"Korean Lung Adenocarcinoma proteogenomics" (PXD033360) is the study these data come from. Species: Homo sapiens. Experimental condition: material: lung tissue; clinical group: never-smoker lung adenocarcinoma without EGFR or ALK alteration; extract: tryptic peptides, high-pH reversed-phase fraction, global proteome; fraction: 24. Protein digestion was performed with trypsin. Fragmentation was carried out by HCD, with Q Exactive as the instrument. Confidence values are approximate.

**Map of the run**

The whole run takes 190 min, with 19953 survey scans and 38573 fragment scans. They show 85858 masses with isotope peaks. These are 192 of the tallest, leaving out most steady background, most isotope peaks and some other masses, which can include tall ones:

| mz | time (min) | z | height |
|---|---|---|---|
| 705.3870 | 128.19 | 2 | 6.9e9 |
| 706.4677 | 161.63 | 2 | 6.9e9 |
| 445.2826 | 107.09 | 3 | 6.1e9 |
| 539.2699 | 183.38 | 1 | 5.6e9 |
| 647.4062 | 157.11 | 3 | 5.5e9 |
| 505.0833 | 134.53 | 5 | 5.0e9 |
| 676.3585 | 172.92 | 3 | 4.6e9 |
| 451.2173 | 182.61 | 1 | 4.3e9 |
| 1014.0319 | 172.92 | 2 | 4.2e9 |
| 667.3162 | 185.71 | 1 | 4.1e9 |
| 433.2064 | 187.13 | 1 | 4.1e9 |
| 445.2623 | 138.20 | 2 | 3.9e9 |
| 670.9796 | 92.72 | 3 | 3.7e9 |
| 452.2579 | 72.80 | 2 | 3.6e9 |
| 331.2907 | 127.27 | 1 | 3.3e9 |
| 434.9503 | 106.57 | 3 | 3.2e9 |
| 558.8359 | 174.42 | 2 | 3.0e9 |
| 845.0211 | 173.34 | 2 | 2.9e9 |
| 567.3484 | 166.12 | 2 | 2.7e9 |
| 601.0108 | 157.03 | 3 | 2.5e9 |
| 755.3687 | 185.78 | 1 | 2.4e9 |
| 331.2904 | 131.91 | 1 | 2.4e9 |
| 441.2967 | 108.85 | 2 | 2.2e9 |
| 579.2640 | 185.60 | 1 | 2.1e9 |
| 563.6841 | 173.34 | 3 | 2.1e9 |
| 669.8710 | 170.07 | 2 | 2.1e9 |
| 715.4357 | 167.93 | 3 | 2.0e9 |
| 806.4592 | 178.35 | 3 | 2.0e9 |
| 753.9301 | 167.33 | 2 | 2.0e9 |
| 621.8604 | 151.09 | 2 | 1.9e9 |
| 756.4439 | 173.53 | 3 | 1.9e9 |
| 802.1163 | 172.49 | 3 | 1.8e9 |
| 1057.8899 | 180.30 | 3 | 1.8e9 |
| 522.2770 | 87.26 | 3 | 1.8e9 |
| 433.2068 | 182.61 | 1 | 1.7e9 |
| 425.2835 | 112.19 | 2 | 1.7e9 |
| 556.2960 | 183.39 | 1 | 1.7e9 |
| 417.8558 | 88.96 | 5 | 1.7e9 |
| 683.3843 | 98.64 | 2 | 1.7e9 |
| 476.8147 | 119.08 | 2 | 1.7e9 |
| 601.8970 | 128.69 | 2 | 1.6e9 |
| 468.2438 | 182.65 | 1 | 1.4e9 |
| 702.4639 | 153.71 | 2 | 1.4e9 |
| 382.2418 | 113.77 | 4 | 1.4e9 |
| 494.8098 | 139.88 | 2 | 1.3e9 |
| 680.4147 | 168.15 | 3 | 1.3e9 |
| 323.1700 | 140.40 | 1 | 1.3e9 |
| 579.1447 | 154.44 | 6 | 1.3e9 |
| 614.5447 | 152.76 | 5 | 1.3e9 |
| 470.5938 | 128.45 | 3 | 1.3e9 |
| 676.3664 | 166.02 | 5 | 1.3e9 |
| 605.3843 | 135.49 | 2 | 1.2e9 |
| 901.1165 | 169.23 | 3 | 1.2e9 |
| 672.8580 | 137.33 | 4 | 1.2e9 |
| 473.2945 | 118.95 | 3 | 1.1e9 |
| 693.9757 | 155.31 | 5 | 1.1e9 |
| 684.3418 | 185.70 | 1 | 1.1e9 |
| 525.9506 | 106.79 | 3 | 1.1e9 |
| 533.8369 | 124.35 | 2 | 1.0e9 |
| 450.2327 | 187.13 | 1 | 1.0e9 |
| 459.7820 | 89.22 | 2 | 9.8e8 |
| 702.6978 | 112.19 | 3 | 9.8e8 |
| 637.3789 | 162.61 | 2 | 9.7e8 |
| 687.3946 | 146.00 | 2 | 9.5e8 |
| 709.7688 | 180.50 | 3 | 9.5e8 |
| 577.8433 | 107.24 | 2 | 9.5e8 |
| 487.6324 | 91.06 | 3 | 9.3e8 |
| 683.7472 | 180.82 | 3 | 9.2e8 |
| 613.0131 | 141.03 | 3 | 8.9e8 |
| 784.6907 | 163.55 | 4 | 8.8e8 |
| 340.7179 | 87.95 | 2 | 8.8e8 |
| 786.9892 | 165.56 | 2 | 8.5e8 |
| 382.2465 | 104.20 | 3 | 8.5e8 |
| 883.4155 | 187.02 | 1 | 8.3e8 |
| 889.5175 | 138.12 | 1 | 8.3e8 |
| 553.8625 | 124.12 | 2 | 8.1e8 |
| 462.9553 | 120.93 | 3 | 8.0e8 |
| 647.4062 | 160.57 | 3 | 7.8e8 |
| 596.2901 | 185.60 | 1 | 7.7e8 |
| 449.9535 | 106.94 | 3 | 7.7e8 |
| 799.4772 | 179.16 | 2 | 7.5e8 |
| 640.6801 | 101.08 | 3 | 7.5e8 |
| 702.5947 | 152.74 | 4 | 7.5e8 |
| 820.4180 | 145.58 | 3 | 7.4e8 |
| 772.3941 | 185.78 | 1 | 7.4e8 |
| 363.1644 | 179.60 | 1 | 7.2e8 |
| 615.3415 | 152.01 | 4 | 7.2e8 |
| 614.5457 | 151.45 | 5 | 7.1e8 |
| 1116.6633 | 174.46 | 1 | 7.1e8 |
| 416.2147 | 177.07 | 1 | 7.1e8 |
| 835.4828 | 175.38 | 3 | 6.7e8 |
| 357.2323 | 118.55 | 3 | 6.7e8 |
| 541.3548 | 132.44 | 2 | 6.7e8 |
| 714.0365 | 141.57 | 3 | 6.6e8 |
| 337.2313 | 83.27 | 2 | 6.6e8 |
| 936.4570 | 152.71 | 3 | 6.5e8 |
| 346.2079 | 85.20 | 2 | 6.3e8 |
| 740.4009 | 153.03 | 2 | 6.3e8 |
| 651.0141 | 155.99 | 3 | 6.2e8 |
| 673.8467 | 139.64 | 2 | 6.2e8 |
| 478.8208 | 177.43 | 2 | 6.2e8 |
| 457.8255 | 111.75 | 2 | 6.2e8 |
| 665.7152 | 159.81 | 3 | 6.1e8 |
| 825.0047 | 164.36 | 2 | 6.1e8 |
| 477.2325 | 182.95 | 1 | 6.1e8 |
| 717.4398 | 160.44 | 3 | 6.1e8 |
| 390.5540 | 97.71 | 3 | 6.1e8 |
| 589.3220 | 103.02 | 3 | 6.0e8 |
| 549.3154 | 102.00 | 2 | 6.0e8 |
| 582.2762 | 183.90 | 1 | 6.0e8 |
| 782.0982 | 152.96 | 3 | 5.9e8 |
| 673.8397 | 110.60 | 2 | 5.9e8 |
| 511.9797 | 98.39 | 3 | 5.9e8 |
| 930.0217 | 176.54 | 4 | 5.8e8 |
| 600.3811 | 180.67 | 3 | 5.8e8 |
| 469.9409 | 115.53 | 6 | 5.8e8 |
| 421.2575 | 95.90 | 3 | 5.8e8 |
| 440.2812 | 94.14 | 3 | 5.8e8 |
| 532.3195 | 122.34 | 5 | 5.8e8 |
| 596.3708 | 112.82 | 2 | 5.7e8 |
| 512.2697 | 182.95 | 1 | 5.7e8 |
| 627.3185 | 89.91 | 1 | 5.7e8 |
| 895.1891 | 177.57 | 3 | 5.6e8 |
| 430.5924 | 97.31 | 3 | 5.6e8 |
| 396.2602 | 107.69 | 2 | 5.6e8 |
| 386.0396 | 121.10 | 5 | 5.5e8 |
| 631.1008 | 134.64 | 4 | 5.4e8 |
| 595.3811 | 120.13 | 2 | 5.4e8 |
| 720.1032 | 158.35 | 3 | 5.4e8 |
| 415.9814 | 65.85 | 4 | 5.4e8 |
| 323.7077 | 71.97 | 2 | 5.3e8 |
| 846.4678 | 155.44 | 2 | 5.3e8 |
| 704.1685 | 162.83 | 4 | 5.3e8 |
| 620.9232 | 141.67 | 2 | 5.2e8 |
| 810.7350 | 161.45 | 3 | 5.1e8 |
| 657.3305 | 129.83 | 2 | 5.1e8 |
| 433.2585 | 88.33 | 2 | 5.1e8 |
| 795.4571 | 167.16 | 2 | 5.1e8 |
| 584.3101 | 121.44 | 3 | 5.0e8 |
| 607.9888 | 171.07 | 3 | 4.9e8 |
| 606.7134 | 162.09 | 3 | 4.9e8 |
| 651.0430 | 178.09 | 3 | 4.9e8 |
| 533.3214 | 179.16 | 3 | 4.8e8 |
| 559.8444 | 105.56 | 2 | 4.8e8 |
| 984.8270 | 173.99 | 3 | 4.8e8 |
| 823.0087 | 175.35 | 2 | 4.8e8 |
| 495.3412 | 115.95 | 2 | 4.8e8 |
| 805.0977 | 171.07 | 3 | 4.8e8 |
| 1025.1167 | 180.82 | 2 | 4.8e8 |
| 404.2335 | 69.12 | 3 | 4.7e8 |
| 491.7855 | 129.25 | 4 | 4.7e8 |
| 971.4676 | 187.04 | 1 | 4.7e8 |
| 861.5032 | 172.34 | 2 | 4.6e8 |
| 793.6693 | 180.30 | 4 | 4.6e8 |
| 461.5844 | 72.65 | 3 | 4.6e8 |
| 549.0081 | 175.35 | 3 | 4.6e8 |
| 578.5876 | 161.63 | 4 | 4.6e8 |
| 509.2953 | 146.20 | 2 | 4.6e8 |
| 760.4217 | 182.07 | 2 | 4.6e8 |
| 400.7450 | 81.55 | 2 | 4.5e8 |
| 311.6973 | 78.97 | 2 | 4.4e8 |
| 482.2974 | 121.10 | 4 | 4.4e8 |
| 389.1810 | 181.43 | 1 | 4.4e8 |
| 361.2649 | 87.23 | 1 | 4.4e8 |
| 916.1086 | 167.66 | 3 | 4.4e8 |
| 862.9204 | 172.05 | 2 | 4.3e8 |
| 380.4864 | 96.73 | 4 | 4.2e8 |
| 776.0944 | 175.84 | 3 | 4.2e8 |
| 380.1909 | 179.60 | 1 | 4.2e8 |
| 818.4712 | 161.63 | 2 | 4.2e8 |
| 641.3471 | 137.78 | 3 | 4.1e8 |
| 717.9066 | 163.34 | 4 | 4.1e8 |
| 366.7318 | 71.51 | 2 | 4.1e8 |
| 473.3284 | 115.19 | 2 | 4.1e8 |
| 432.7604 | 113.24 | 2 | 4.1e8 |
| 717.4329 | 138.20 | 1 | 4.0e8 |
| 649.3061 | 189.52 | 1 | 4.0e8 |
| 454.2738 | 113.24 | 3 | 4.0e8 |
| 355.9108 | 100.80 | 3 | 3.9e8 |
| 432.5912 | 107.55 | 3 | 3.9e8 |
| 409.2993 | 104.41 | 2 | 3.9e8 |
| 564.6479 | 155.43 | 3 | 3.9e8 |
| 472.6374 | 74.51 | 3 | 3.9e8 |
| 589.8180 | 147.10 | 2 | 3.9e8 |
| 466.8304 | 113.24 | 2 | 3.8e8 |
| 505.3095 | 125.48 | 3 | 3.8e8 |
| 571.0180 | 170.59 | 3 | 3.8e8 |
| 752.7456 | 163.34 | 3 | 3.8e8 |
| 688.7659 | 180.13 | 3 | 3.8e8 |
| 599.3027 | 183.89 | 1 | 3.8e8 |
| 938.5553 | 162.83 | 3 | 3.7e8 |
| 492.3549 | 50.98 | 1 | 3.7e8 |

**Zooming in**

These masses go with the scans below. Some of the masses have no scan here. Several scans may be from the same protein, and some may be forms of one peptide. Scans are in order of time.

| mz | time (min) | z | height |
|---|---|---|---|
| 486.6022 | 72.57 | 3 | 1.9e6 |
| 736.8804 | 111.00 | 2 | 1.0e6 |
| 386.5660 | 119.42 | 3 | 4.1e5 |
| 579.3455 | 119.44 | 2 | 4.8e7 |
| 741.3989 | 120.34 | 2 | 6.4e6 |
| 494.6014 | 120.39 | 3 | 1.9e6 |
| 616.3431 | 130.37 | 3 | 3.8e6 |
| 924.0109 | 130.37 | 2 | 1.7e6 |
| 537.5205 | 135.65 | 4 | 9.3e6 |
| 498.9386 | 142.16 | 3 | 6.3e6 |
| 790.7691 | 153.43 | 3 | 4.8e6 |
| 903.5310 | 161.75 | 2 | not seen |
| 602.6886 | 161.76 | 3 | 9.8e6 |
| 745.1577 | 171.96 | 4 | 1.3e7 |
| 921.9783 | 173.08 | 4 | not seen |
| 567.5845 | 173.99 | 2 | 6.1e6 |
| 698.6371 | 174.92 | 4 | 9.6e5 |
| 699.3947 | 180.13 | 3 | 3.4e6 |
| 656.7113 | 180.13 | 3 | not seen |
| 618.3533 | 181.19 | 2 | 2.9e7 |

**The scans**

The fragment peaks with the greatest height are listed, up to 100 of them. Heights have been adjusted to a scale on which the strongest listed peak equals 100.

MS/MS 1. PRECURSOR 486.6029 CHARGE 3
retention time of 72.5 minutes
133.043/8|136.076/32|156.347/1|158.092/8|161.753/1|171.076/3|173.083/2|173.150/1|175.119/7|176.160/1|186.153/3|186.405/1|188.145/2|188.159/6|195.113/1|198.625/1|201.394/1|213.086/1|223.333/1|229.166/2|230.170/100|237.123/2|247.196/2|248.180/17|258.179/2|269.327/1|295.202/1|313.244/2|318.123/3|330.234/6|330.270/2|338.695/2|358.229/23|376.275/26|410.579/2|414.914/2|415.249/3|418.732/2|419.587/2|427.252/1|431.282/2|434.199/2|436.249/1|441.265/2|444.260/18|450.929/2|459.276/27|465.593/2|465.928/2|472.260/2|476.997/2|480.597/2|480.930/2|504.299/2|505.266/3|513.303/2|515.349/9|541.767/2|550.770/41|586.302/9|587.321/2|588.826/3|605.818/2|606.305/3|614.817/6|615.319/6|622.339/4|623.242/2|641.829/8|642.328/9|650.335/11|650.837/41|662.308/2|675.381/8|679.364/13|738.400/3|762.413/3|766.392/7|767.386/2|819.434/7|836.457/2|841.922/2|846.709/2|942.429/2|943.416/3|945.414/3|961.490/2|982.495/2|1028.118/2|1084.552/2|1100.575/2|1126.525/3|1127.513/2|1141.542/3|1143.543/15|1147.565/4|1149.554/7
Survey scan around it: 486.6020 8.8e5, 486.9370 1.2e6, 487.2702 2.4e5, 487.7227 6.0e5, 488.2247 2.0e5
Top candidate: (+229.16)-QTYGSC(+57.02)RK(+229.16)
Estimated probability: 0.95
Labelled peaks: y(1) at 376.275; y(5) at 836.457; y(5)++ at 418.732; y(7) at 1100.575; b(1) at 358.229; b(2) at 459.276; b(3) at 622.339; b(4) at 679.364; b(5) at 766.392; b(7)++ at 541.767; y(2)-NH3 at 515.349; y(2)-NH3++ at 258.179; y(3)-NH3 at 675.381; y(4)-NH3 at 762.413; y(5)-NH3 at 819.434; y(6)-NH3 at 982.495; b(2)-H2O at 441.265; a(1) at 330.234; a(2) at 431.282; a(5) at 738.400; precursor-H2O+++ at 480.597; precursor-NH3+++ at 480.930; imm C(cam) at 133.043; imm Y at 136.076; cleaved tag at 230.170

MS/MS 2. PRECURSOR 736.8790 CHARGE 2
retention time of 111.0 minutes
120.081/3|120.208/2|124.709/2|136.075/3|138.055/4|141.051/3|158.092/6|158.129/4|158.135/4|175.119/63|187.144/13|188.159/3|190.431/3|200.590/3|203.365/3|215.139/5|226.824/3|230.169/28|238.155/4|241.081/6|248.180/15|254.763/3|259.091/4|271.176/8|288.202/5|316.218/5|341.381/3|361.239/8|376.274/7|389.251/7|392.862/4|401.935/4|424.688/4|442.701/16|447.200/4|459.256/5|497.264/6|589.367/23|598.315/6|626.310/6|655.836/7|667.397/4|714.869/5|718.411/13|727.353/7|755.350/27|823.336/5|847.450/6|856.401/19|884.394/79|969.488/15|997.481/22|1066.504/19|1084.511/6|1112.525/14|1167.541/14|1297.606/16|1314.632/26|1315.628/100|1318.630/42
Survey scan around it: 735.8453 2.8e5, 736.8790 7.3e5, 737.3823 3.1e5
Top candidate: (+229.16)-NH(+15.99)EEEISTLR
Estimated probability: 0.75
Competing matches: another sequence or form - 0.25
Labelled peaks: y(1) at 175.119; y(2) at 288.202; y(3) at 389.251; y(5) at 589.367; y(6) at 718.411; y(7) at 847.450; b(2) at 497.264; b(3) at 626.310; b(4) at 755.350; b(5) at 884.394; b(5)++ at 442.701; b(6) at 997.481; b(7) at 1084.511; y(1)-NH3 at 158.092; y(2)-NH3 at 271.176; y(4)-NH3 at 459.256; y(9)-NH3 at 1112.525; b(7)-H2O at 1066.504; b(8)-H2O at 1167.541; a(1) at 316.218; a(3) at 598.315; a(4) at 727.353; a(5) at 856.401; a(6) at 969.488; TL-CO internal at 187.144; TL internal at 215.139; EE-H2O internal at 241.081; EE internal at 259.091; cleaved tag at 230.169

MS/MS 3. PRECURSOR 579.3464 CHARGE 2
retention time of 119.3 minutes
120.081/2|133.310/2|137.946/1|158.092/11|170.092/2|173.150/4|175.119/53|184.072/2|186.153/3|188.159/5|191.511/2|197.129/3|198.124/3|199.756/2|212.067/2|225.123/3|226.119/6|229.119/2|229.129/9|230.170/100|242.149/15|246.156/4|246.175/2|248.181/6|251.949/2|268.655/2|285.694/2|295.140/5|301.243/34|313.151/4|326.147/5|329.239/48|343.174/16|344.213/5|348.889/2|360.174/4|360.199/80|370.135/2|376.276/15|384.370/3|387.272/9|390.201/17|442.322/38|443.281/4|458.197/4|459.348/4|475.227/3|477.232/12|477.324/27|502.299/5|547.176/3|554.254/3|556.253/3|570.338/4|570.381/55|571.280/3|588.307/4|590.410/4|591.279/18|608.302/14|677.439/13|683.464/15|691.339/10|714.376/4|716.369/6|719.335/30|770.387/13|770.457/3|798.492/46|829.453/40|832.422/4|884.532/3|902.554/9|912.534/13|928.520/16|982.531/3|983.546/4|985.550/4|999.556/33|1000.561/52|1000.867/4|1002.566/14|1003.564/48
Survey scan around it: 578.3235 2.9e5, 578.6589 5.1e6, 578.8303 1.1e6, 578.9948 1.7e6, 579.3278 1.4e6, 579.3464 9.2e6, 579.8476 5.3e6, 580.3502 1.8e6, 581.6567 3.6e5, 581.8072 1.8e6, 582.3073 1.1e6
Top candidate: (+229.16)-VLQIDNAR
Estimated probability: 0.99
Labelled peaks: y(1) at 175.119; y(2) at 246.156; y(3) at 360.199; y(4) at 475.227; y(5) at 588.307; y(6) at 716.369; y(7) at 829.453; b(1) at 329.239; b(2) at 442.322; b(3) at 570.381; b(4) at 683.464; b(5) at 798.492; b(6) at 912.534; y(1)-NH3 at 158.092; y(2)-NH3 at 229.129; y(3)-NH3 at 343.174; y(4)-NH3 at 458.197; y(5)-NH3 at 571.280; a(1) at 301.243; precursor-H2O++ at 570.338; ID internal at 229.119; LQ internal at 242.149; cleaved tag at 230.170

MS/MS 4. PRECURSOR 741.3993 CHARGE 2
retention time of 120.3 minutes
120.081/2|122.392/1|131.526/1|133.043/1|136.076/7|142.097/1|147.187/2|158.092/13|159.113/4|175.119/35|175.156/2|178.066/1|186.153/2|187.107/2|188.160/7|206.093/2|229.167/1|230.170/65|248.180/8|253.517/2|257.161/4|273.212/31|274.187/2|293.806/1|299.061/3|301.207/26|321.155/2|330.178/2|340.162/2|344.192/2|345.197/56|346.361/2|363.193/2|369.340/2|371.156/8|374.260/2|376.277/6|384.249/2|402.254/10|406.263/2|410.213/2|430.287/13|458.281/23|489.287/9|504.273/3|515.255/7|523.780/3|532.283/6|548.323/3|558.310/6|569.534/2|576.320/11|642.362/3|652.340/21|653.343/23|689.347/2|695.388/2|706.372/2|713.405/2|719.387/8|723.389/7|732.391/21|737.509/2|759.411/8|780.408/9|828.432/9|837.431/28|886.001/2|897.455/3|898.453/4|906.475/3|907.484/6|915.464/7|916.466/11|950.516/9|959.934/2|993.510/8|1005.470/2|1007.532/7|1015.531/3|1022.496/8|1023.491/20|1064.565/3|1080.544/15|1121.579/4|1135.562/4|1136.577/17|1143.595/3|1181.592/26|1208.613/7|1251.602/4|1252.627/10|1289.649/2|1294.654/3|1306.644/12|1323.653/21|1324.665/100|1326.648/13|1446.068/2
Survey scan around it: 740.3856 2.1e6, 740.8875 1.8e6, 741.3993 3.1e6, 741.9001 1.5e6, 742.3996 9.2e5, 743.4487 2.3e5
Top candidate: (+229.16)-ATSSFGGLGGGSVR
Estimated probability: 0.99
Labelled peaks: y(1) at 175.119; y(2) at 274.187; y(6) at 532.283; y(9) at 759.411; y(10) at 906.475; y(11) at 993.510; y(12) at 1080.544; y(13) at 1181.592; b(1) at 301.207; b(2) at 402.254; b(3) at 489.287; b(4) at 576.320; b(5) at 723.389; b(6) at 780.408; b(7) at 837.431; b(8) at 950.516; b(9) at 1007.532; b(10) at 1064.565; b(11) at 1121.579; b(12) at 1208.613; y(1)-NH3 at 158.092; y(2)-NH3 at 257.161; y(3)-NH3 at 344.192; y(6)-NH3 at 515.255; b(2)-H2O at 384.249; b(4)-H2O at 558.310; a(1) at 273.212; a(2) at 374.260; a(4) at 548.323; a(5) at 695.388; precursor-H2O++ at 732.391; imm F at 120.081; cleaved tag at 230.170

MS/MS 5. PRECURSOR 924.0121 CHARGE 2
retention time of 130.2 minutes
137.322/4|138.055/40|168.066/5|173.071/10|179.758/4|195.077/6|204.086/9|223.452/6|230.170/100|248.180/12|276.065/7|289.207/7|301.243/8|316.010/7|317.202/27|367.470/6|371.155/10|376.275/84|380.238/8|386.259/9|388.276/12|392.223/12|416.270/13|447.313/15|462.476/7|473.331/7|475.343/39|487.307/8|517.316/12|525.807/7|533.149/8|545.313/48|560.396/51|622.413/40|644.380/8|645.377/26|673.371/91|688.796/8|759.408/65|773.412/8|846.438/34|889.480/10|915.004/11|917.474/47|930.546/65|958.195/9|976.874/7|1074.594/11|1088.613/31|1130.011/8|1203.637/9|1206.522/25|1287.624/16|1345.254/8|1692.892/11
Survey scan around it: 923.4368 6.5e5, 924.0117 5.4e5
Top candidate: (+229.16)-SVEVDSAPGTDLAK(+229.16)
Estimated probability: 0.99
Labelled peaks: y(1) at 376.275; y(2) at 447.313; y(3) at 560.396; y(7) at 930.546; y(9) at 1088.613; y(10) at 1203.637; b(1) at 317.202; b(2) at 416.270; b(3) at 545.313; b(4) at 644.380; b(5) at 759.408; b(6) at 846.438; b(7) at 917.474; b(11) at 1287.624; a(1) at 289.207; a(2) at 388.276; a(3) at 517.316; a(7) at 889.480; precursor-H2O++ at 915.004; DSAP internal at 371.155; cleaved tag at 230.170

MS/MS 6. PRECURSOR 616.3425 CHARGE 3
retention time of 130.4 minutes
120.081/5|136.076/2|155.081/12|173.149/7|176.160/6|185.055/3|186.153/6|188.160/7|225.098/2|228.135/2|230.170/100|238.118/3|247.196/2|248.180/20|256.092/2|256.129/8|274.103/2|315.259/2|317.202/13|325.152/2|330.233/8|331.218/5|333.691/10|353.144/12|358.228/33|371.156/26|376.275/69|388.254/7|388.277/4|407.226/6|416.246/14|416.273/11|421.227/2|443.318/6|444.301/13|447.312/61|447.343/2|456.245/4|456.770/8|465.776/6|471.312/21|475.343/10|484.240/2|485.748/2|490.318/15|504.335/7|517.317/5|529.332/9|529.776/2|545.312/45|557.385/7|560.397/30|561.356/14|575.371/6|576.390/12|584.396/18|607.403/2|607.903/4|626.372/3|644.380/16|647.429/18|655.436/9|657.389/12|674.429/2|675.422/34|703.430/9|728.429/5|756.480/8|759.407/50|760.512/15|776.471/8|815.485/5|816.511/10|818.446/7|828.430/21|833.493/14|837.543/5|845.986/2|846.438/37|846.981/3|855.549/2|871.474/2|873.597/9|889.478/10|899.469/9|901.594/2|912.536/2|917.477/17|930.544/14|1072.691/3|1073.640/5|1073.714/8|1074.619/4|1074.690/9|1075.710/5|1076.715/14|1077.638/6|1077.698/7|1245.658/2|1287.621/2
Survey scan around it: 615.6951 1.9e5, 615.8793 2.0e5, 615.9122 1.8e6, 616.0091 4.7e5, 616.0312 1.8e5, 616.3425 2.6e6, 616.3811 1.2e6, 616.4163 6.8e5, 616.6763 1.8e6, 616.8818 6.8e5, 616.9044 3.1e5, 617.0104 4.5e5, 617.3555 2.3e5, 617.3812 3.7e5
The same neutral mass as scan 5, in a different charge state and at about the same time. Shared peaks include scan 5's b(5), b(6), b(7), b(11), y(1), y(2), y(3) and y(7).
Top candidate: (+229.16)-SVEVDSAPGTDLAK(+229.16)
Estimated probability: 0.99
Labelled peaks: y(1) at 376.275; y(2) at 447.312; y(3) at 560.397; y(4) at 675.422; y(5) at 776.471; y(6) at 833.493; y(7) at 930.544; y(7)++ at 465.776; b(1) at 317.202; b(2) at 416.273; b(3) at 545.312; b(4) at 644.380; b(5) at 759.407; b(6) at 846.438; b(7) at 917.477; b(11) at 1287.621; y(6)-H2O at 815.485; y(7)-H2O at 912.536; y(7)-H2O++ at 456.770; b(4)-H2O at 626.372; b(6)-H2O at 828.430; b(7)-H2O at 899.469; a(2) at 388.277; a(3) at 517.317; a(6) at 818.446; a(7) at 889.478; PG internal at 155.081; SAP-H2O internal at 238.118; DSA-H2O internal at 256.092; SAP internal at 256.129; DSA internal at 274.103; DSAP internal at 371.156; PGTDL internal at 484.240; cleaved tag at 230.170

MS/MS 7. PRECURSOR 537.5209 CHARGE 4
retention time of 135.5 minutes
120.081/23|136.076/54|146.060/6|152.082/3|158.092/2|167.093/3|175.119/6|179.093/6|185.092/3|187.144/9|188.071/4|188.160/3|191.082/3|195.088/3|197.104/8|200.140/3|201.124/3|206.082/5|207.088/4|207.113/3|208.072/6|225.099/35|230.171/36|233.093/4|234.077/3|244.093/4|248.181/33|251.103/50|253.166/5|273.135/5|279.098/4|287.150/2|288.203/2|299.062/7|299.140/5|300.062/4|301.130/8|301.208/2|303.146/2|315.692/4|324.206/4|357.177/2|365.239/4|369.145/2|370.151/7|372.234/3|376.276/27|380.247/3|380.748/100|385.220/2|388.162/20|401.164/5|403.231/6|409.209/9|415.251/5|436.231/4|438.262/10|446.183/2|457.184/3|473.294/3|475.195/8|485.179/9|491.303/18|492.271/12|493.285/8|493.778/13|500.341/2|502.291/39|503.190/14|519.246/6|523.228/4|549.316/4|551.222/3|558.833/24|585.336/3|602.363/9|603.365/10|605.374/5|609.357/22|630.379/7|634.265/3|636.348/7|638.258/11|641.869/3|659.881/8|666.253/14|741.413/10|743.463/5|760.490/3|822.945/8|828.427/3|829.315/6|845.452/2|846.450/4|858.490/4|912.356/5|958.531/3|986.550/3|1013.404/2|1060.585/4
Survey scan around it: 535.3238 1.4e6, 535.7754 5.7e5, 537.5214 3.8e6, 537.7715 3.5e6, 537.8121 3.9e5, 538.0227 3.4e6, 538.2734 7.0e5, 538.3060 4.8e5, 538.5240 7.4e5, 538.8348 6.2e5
Top candidate: DYSHYYTTIQDLRDK(+229.16)
Estimated probability: 0.99
Labelled peaks: y(1) at 376.276; y(2) at 491.303; y(3)++ at 324.206; y(4) at 760.490; y(4)++ at 380.748; y(5)++ at 438.262; y(6)++ at 502.291; y(7)++ at 558.833; y(8)++ at 609.357; y(9)++ at 659.881; y(10)++ at 741.413; y(11)++ at 822.945; b(2) at 279.098; b(4) at 503.190; b(5) at 666.253; b(6) at 829.315; y(2)-H2O at 473.294; y(3)-NH3 at 630.379; y(3)-NH3++ at 315.692; y(4)-NH3 at 743.463; y(4)-NH3++ at 372.234; y(5)-NH3 at 858.490; y(6)-NH3 at 986.550; y(6)-H2O++ at 493.285; y(6)-NH3++ at 493.778; b(4)-H2O at 485.179; b(7)-H2O at 912.356; b(8)-H2O at 1013.404; a(2) at 251.103; a(4) at 475.195; a(5) at 638.258; SH-CO internal at 197.104; SH-H2O internal at 207.088; SH internal at 225.099; QD internal at 244.093; HY-CO internal at 273.135; HY internal at 301.130; IQD internal at 357.177; YSH-H2O internal at 370.151; DLR internal at 385.220; YSH internal at 388.162; YSHY internal at 551.222; imm Y at 136.076; cleaved tag at 230.171

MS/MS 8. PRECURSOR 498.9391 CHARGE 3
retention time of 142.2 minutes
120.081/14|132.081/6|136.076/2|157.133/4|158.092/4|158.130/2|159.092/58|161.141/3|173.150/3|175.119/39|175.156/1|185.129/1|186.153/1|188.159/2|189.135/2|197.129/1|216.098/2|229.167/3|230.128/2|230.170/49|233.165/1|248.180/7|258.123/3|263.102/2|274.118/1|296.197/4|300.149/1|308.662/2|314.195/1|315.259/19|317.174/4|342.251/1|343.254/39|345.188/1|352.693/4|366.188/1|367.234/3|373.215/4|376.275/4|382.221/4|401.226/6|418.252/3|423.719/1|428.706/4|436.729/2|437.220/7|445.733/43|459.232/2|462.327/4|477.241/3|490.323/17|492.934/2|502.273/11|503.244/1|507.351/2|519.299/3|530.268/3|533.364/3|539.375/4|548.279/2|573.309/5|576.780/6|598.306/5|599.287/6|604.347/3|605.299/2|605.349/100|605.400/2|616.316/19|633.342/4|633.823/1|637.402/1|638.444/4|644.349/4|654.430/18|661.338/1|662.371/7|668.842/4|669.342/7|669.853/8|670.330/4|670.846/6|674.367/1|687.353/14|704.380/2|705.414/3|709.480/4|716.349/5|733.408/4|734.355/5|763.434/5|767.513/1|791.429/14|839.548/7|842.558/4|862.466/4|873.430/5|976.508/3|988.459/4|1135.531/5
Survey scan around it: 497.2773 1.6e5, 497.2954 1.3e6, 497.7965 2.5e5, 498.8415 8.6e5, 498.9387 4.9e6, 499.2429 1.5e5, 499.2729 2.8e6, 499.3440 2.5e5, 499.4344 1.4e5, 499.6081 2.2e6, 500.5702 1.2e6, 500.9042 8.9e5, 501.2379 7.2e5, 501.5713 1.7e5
Top candidate: (+229.16)-LFDWANTSRR
Estimated probability: 0.99
Labelled peaks: y(1) at 175.119; y(3) at 418.252; y(4) at 519.299; y(5) at 633.342; y(5)++ at 317.174; y(6) at 704.380; y(6)++ at 352.693; y(7)++ at 445.733; y(8)++ at 503.244; y(9)++ at 576.780; b(1) at 343.254; b(2) at 490.323; b(3) at 605.349; b(4) at 791.429; b(5) at 862.466; b(6) at 976.508; y(1)-NH3 at 158.092; y(2)-NH3 at 314.195; y(3)-NH3 at 401.226; y(4)-NH3 at 502.273; y(5)-NH3 at 616.316; y(5)-NH3++ at 308.662; y(6)-NH3 at 687.353; y(7)-NH3 at 873.430; y(7)-H2O++ at 436.729; y(7)-NH3++ at 437.220; y(8)-NH3 at 988.459; y(9)-NH3 at 1135.531; a(1) at 315.259; a(2) at 462.327; a(4) at 763.434; precursor-H2O+++ at 492.934; NT internal at 216.098; WA-CO internal at 230.128; WA internal at 258.123; FD internal at 263.102; TSR internal at 345.188; NTSR internal at 459.232; imm F at 120.081; imm W at 159.092; cleaved tag at 230.170

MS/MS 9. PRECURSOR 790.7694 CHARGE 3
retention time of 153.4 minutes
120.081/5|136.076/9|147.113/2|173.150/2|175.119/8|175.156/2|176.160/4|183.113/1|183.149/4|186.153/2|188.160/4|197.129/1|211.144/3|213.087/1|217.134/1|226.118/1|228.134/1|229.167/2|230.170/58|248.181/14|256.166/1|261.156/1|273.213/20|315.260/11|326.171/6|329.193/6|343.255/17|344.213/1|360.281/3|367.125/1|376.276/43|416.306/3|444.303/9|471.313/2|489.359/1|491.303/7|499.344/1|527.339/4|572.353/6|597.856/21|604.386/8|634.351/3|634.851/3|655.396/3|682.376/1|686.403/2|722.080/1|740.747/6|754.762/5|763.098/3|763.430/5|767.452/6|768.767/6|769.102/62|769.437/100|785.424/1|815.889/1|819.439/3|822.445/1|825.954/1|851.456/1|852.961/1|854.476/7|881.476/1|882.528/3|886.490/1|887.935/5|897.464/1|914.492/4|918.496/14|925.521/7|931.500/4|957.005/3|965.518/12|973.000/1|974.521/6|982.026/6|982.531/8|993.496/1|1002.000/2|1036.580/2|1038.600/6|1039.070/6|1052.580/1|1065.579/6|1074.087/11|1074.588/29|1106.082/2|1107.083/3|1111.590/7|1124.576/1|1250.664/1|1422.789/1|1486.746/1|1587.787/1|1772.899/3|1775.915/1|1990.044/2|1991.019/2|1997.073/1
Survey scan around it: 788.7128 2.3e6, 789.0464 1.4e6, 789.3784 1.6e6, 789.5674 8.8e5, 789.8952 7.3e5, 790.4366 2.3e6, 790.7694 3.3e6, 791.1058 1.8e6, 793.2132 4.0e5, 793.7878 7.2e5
Top candidate: (+229.16)-LTM(+15.99)QNLNDRLASYLDK(+229.16) picked at isotope +1
Estimated probability: 0.90
Competing matches: (+229.16)-ITM(+15.99)QNLNDRLASYLDK(+229.16) picked at isotope +1 - 0.10
I/L variants: identical fragment masses.
Labelled peaks (first sequence): y(1) at 376.276; y(2) at 491.303; y(3) at 604.386; y(4) at 767.452; y(5) at 854.476; y(6) at 925.521; y(7) at 1038.600; y(8)++ at 597.856; y(12)++ at 825.954; b(1) at 343.255; b(2) at 444.303; y(13)-NH3++ at 881.476; b(3)-CH4SO at 527.339; b(4)-CH4SO at 655.396; b(5)-CH4SO at 769.437; b(6)-CH4SO at 882.528; b(8)-CH4SO at 1111.590; a(1) at 315.260; a(2) at 416.306; precursor-CH4SO+++ at 769.102; imm Y at 136.076; cleaved tag at 230.170

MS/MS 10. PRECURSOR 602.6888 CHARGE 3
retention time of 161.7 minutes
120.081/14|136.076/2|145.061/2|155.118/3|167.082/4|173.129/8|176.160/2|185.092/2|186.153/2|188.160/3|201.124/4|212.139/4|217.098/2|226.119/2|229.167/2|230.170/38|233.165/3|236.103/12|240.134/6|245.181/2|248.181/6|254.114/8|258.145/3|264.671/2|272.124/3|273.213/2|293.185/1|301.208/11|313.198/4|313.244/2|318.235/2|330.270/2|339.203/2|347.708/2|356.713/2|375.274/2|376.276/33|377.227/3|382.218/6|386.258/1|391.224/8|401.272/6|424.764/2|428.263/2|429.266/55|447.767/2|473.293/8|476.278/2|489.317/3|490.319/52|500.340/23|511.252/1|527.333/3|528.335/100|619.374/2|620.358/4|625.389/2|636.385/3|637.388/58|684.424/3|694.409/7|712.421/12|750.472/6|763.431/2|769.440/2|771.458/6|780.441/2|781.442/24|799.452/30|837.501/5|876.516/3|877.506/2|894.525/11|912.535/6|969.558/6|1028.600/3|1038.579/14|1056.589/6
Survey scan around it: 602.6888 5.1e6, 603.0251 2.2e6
Top candidate: (+229.16)-AQVPSSLGSLFNK(+229.16)
Estimated probability: 0.99
Labelled peaks: y(1) at 376.276; y(2) at 490.319; y(3) at 637.388; y(4) at 750.472; y(5) at 837.501; y(6) at 894.525; y(6)++ at 447.767; b(1) at 301.208; b(2) at 429.266; b(3) at 528.335; b(4) at 625.389; b(5) at 712.421; b(6) at 799.452; b(7) at 912.535; b(8) at 969.558; b(9) at 1056.589; y(2)-NH3 at 473.293; y(3)-H2O at 619.374; y(3)-NH3 at 620.358; y(6)-H2O at 876.516; y(6)-NH3 at 877.506; b(5)-H2O at 694.409; b(6)-H2O at 781.442; b(9)-H2O at 1038.579; a(1) at 273.213; a(2) at 401.272; a(3) at 500.340; a(5) at 684.424; a(6) at 771.458; a(9) at 1028.600; GS internal at 145.061; PS-H2O internal at 167.082; SL-CO internal at 173.129; PS internal at 185.092; SL internal at 201.124; SLG-H2O internal at 240.134; PSS-H2O internal at 254.114; SLG internal at 258.145; PSS internal at 272.124; imm F at 120.081; cleaved tag at 230.170

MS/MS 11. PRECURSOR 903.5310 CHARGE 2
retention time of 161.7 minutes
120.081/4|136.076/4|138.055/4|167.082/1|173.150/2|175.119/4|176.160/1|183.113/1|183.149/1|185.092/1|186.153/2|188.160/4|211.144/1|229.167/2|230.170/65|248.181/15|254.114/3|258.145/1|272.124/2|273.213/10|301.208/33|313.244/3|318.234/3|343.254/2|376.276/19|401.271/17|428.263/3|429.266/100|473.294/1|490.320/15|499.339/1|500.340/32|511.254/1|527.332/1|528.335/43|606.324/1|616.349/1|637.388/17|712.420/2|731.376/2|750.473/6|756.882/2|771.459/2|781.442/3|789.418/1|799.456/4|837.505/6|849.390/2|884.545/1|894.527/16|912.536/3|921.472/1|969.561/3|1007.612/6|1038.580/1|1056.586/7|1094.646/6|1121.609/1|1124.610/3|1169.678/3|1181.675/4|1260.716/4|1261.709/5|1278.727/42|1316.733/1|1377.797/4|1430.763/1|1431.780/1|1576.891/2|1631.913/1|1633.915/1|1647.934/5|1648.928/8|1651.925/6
Same neutral mass as scan 10, in a different charge state and at about the same time. Recurring here: that scan's b(8), b(9), y(1), y(2), y(3), y(4), y(5) and y(6).
Top candidate: (+229.16)-AQVPSSLGSLFNK(+229.16)
Estimated probability: 0.99
Labelled peaks: y(1) at 376.276; y(2) at 490.320; y(3) at 637.388; y(4) at 750.473; y(5) at 837.505; y(6) at 894.527; y(7) at 1007.612; y(8) at 1094.646; y(9) at 1181.675; y(10) at 1278.727; y(11) at 1377.797; b(1) at 301.208; b(2) at 429.266; b(3) at 528.335; b(5) at 712.420; b(6) at 799.456; b(7) at 912.536; b(8) at 969.561; b(9) at 1056.586; b(10) at 1169.678; b(11) at 1316.733; y(2)-NH3 at 473.294; y(10)-H2O at 1260.716; y(10)-NH3 at 1261.709; b(6)-H2O at 781.442; b(9)-H2O at 1038.580; a(1) at 273.213; a(2) at 401.271; a(3) at 500.340; a(6) at 771.459; a(7) at 884.545; PS-H2O internal at 167.082; PS internal at 185.092; PSS-H2O internal at 254.114; SLG internal at 258.145; PSS internal at 272.124; imm F at 120.081; cleaved tag at 230.170

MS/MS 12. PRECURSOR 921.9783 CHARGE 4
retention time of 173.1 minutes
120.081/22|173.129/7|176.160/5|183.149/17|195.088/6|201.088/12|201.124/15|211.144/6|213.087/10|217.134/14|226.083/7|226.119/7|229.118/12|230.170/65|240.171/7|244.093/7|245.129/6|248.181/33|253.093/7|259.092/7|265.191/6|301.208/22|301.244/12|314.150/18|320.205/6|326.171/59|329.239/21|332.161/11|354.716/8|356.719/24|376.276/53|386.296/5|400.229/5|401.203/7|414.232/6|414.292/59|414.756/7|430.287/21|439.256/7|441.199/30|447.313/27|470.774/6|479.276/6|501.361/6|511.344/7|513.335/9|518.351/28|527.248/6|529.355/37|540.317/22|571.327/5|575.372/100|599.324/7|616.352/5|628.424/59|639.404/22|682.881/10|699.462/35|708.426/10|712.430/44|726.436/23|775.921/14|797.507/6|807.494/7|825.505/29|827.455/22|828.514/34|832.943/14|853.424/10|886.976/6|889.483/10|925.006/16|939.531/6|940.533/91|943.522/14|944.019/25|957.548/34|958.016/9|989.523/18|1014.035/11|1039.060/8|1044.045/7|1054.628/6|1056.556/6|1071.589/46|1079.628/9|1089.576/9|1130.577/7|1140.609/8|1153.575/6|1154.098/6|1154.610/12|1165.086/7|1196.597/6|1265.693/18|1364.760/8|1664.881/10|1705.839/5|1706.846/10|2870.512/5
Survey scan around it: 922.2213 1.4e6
Top candidate: (+229.16)-VTVVAEENPFSMAM(+15.99)LLSEEC(+57.02)FILDHGAAK(+229.16) picked at isotope +2
Estimated probability: 0.40
Competing matches: (+229.16)-VTVVAEENPFSM(+15.99)AMLLSEEC(+57.02)FILDHGAAK(+229.16) picked at isotope +2 - 0.40; (+229.16)-VTVVAEENP(+15.99)FSMAMLLSEEC(+57.02)FILDHGAAK(+229.16) picked at isotope +2 - 0.10
Localization is not certain.
Labelled peaks (first sequence): y(1) at 376.276; y(2) at 447.313; y(3) at 518.351; y(4) at 575.372; y(5) at 712.430; y(5)++ at 356.719; y(6) at 827.455; y(6)++ at 414.232; y(7) at 940.533; y(7)++ at 470.774; y(13) at 1705.839; y(13)++ at 853.424; b(1) at 329.239; b(2) at 430.287; b(3) at 529.355; b(4) at 628.424; b(5) at 699.462; b(7) at 957.548; b(8) at 1071.589; b(3)-H2O at 511.344; b(7)-H2O at 939.531; a(1) at 301.244; a(3) at 501.361; TV-CO internal at 173.129; HG internal at 195.088; AE internal at 201.088; TV internal at 201.124; PF-CO internal at 217.134; EN-H2O internal at 226.083; LD internal at 229.118; EN internal at 244.093; PF internal at 245.129; DH internal at 253.093; EE internal at 259.092; PFS-H2O internal at 314.150; PFS internal at 332.161; imm F at 120.081; cleaved tag at 230.170; y(13) M+1 at 1706.846

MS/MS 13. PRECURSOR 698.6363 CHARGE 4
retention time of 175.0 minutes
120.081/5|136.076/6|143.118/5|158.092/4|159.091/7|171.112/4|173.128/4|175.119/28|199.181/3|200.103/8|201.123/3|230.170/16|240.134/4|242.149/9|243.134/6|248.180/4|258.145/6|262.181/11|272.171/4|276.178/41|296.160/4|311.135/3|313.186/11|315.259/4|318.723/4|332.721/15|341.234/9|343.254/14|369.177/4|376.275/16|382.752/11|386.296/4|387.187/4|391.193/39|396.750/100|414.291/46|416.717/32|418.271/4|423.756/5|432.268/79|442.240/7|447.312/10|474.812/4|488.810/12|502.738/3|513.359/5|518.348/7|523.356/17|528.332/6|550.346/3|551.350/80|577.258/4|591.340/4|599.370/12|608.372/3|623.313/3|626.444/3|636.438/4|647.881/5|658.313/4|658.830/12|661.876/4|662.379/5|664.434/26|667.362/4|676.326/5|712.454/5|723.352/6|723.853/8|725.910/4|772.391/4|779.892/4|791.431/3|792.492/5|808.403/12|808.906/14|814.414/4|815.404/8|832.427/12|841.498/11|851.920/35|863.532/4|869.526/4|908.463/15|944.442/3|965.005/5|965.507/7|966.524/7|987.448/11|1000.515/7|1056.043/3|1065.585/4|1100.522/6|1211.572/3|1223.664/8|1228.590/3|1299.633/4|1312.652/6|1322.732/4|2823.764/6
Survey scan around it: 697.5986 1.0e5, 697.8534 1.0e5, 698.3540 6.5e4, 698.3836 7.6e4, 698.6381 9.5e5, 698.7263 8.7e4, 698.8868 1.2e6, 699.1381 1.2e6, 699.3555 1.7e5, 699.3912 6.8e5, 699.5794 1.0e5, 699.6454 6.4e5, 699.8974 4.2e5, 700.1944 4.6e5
Top candidate: (+229.16)-LAHIQALISGIEAQLGDVRADSER
Estimated probability: 0.99
Labelled peaks: y(1) at 175.119; y(3) at 391.193; y(5) at 577.258; y(7) at 832.427; y(7)++ at 416.717; y(9)++ at 502.738; y(11)++ at 623.313; y(12)++ at 658.830; y(13)++ at 723.352; y(14)++ at 779.892; y(15)++ at 808.403; y(16)++ at 851.920; y(17)++ at 908.463; y(18)++ at 965.005; y(19)++ at 1000.515; b(1) at 343.254; b(2) at 414.291; b(3) at 551.350; b(3)++ at 276.178; b(4) at 664.434; b(4)++ at 332.721; b(5) at 792.492; b(5)++ at 396.750; b(6) at 863.532; b(6)++ at 432.268; b(7)++ at 488.810; y(1)-NH3 at 158.092; y(7)-H2O at 814.414; y(7)-NH3 at 815.404; y(9)-NH3 at 987.448; y(10)-NH3 at 1100.522; y(11)-NH3 at 1228.590; y(12)-NH3 at 1299.633; y(20)-NH3++ at 1056.043; b(6)-NH3++ at 423.756; b(10)-H2O++ at 608.372; a(1) at 315.259; a(2) at 386.296; a(3) at 523.356; a(4) at 636.438; GI-CO internal at 143.118; GI internal at 171.112; IS-CO internal at 173.128; QA internal at 200.103; IS internal at 201.123; ISG-H2O internal at 240.134; IQ internal at 242.149; IE internal at 243.134; ISG internal at 258.145; IQA internal at 313.186; SGIE internal at 387.187; DVRA internal at 442.240; cleaved tag at 230.170; y(13)++ M+1 at 723.853; y(15)++ M+1 at 808.906; y(18)++ M+1 at 965.507

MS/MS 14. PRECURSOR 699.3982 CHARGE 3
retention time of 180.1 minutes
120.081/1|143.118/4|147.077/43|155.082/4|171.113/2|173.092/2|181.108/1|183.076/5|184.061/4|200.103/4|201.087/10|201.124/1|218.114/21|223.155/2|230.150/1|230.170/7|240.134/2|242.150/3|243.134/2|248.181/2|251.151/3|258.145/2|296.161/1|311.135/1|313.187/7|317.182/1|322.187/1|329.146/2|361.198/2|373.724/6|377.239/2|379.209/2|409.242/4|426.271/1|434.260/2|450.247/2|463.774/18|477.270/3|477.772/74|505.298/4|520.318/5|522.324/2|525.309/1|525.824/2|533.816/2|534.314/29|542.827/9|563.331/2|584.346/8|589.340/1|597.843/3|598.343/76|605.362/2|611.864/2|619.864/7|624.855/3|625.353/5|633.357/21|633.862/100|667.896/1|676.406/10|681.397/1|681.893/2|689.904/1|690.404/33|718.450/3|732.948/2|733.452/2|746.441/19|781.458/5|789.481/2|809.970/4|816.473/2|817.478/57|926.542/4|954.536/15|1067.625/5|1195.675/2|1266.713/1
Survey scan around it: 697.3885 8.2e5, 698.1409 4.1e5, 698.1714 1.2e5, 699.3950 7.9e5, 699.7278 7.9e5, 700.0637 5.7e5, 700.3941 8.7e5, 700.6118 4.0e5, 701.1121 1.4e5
Top candidate: (+229.16)-FGAQLAHIQALISGIEAQ
Estimated probability: 0.99
Labelled peaks: y(1) at 147.077; y(2) at 218.114; b(1) at 377.239; b(2) at 434.260; b(3) at 505.298; b(4) at 633.357; b(5) at 746.441; b(6) at 817.478; b(7) at 954.536; b(7)++ at 477.772; b(8) at 1067.625; b(8)++ at 534.314; b(9) at 1195.675; b(9)++ at 598.343; b(10) at 1266.713; b(10)++ at 633.862; b(11)++ at 690.404; y(2)-H2O at 200.103; y(2)-NH3 at 201.087; y(3)-H2O at 329.146; b(8)-H2O++ at 525.309; b(9)-H2O++ at 589.340; b(10)-H2O++ at 624.855; b(10)-NH3++ at 625.353; b(11)-H2O++ at 681.397; b(11)-NH3++ at 681.893; b(13)-H2O++ at 781.458; b(14)-H2O++ at 809.970; a(4) at 605.362; a(5) at 718.450; a(6) at 789.481; a(7) at 926.542; GI-CO internal at 143.118; GI internal at 171.113; IS internal at 201.124; HI-CO internal at 223.155; ISG-H2O internal at 240.134; QL internal at 242.150; IE internal at 243.134; HI internal at 251.151; ISG internal at 258.145; AQL internal at 313.187; LAH internal at 322.187; HIQ internal at 379.209; IQAL internal at 426.271; QLAH internal at 450.247; imm F at 120.081; cleaved tag at 230.170

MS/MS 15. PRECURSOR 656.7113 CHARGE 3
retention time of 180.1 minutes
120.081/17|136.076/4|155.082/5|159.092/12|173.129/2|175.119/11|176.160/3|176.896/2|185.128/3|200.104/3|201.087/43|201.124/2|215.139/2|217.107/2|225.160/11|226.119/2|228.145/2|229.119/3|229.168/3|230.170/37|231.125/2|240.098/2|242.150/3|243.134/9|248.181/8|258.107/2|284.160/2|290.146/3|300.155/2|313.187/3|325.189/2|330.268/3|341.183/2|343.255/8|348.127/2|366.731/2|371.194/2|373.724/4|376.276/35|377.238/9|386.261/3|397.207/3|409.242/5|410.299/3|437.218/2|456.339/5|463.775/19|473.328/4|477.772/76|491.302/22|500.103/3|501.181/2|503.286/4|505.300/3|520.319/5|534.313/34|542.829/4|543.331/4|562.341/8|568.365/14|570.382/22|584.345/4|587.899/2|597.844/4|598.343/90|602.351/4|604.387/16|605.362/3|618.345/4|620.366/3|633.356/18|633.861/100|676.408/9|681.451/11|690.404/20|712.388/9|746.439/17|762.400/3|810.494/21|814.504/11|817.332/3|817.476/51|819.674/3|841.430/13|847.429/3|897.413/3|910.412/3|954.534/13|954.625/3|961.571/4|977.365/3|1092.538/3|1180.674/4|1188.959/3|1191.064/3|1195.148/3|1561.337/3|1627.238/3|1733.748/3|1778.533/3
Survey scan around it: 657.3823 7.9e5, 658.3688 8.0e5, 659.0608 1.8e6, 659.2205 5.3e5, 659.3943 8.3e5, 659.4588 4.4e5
Relative to scan 14, the neutral mass is about 128.06 Da lighter. The peaks in common include scan 14's b(5), b(6), b(7), b(7)++, b(8)++, b(9)++, b(10)++ and b(11)++.
Top candidate: (+229.16)-FGAQLAHIQALISGIEA
Estimated probability: 0.99
Labelled peaks: b(1) at 377.238; b(3) at 505.300; b(4) at 633.356; b(5) at 746.439; b(6) at 817.476; b(7) at 954.534; b(7)++ at 477.772; b(8)++ at 534.313; b(9)++ at 598.343; b(10)++ at 633.861; b(11)++ at 690.404; y(2)-H2O at 201.087; y(4)-H2O at 371.194; a(4) at 605.362; IS-CO internal at 173.129; LA internal at 185.128; AQ internal at 200.104; IS internal at 201.124; IE-CO internal at 215.139; QL internal at 242.150; IE internal at 243.134; GIE internal at 300.155; AQL internal at 313.187; imm F at 120.081; cleaved tag at 230.170

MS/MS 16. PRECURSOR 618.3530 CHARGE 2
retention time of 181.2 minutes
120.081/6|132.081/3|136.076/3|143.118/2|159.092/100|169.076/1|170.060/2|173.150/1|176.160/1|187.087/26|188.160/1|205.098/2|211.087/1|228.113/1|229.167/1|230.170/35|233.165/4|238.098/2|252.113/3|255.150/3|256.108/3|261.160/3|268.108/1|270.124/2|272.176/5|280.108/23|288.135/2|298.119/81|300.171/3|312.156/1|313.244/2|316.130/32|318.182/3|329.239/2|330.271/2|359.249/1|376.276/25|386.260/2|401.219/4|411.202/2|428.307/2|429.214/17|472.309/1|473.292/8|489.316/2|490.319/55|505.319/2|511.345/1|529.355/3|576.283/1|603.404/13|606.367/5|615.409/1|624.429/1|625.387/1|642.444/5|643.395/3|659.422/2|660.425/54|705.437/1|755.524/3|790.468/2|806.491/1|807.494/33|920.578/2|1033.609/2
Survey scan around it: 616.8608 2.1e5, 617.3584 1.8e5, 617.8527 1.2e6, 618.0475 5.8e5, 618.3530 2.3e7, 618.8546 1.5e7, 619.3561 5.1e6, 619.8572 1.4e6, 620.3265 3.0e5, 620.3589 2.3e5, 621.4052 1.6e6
Top candidate: (+42.01)-SWLFGINK(+229.16)
Estimated probability: 0.99
Labelled peaks: y(1) at 376.276; y(2) at 490.319; y(3) at 603.404; y(4) at 660.425; y(5) at 807.494; y(6) at 920.578; b(2) at 316.130; b(3) at 429.214; b(4) at 576.283; y(1)-NH3 at 359.249; y(2)-H2O at 472.309; y(2)-NH3 at 473.292; y(4)-NH3 at 643.395; y(5)-NH3 at 790.468; b(2)-H2O at 298.119; b(3)-H2O at 411.202; a(2) at 288.135; a(3) at 401.219; FG internal at 205.098; LF-CO internal at 233.165; LF internal at 261.160; WL-CO internal at 272.176; WL internal at 300.171; LFG internal at 318.182; imm F at 120.081; imm W at 159.092; cleaved tag at 230.170

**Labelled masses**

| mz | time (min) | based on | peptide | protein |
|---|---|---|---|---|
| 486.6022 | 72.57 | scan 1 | (+229.16)-QTYGSC(+57.02)RK(+229.16) | LACTB |
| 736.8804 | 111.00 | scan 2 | (+229.16)-NH(+15.99)EEEISTLR (uncertain) | KRT19 (or a close relative), if the peptide is right |
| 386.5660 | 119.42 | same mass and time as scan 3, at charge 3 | (+229.16)-VLQIDNAR | KRT19 (or a close relative) |
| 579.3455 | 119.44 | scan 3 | (+229.16)-VLQIDNAR | KRT19 (or a close relative) |
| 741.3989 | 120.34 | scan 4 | (+229.16)-ATSSFGGLGGGSVR | KRT19 (or a close relative) |
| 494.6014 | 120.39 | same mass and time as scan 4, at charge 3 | (+229.16)-ATSSFGGLGGGSVR | KRT19 (or a close relative) |
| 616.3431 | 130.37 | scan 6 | (+229.16)-SVEVDSAPGTDLAK(+229.16) | KRT19 (or a close relative) |
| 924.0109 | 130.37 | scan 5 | (+229.16)-SVEVDSAPGTDLAK(+229.16) | KRT19 (or a close relative) |
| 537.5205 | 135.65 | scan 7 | DYSHYYTTIQDLRDK(+229.16) | KRT19 (or a close relative) |
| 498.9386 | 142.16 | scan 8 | (+229.16)-LFDWANTSRR | ATAD3A (or a close relative) |
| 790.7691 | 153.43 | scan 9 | (+229.16)-LTM(+15.99)QNLNDRLASYLDK(+229.16) picked at isotope +1 | KRT19 (or a close relative) |
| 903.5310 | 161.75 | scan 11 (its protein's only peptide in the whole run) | (+229.16)-AQVPSSLGSLFNK(+229.16) | ARMCX3 (rests on one peptide) |
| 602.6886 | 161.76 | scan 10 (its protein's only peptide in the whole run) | (+229.16)-AQVPSSLGSLFNK(+229.16) | ARMCX3 (rests on one peptide) |
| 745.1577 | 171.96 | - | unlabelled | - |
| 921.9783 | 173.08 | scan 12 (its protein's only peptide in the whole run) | (+229.16)-VTVVAEENPFSMAM(+15.99)LLSEEC(+57.02)FILDHGAAK(+229.16) picked at isotope +2 (site uncertain) | SCIN (rests on one peptide) |
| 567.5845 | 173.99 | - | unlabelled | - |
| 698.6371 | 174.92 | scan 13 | (+229.16)-LAHIQALISGIEAQLGDVRADSER | KRT19 (or a close relative) |
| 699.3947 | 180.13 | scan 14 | (+229.16)-FGAQLAHIQALISGIEAQ | KRT19 (or a close relative) |
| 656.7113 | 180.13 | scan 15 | (+229.16)-FGAQLAHIQALISGIEA | KRT19 (or a close relative) |
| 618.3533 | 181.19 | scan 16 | (+42.01)-SWLFGINK(+229.16) | ATAD3A |

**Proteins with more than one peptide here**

- Scans 3, 4, 5, 6, 7, 9, 13, 14 and 15: 8 peptides of Keratin, type I cytoskeletal 19 (KRT19, P08727). These scans cover residues 11-24, 82-97, 126-140, 152-159, 234-247 and 331-358 of its 400 residues. 2 of the peptides could also come from a close relative. Scan 2 may belong here too.
- Scans 8 and 16: 2 peptides of ATPase family AAA domain-containing protein 3A (ATAD3A, Q9NVI7). These scans cover residues 2-9 and 395-404 of its 586 residues. 1 of the peptides could also come from a close relative.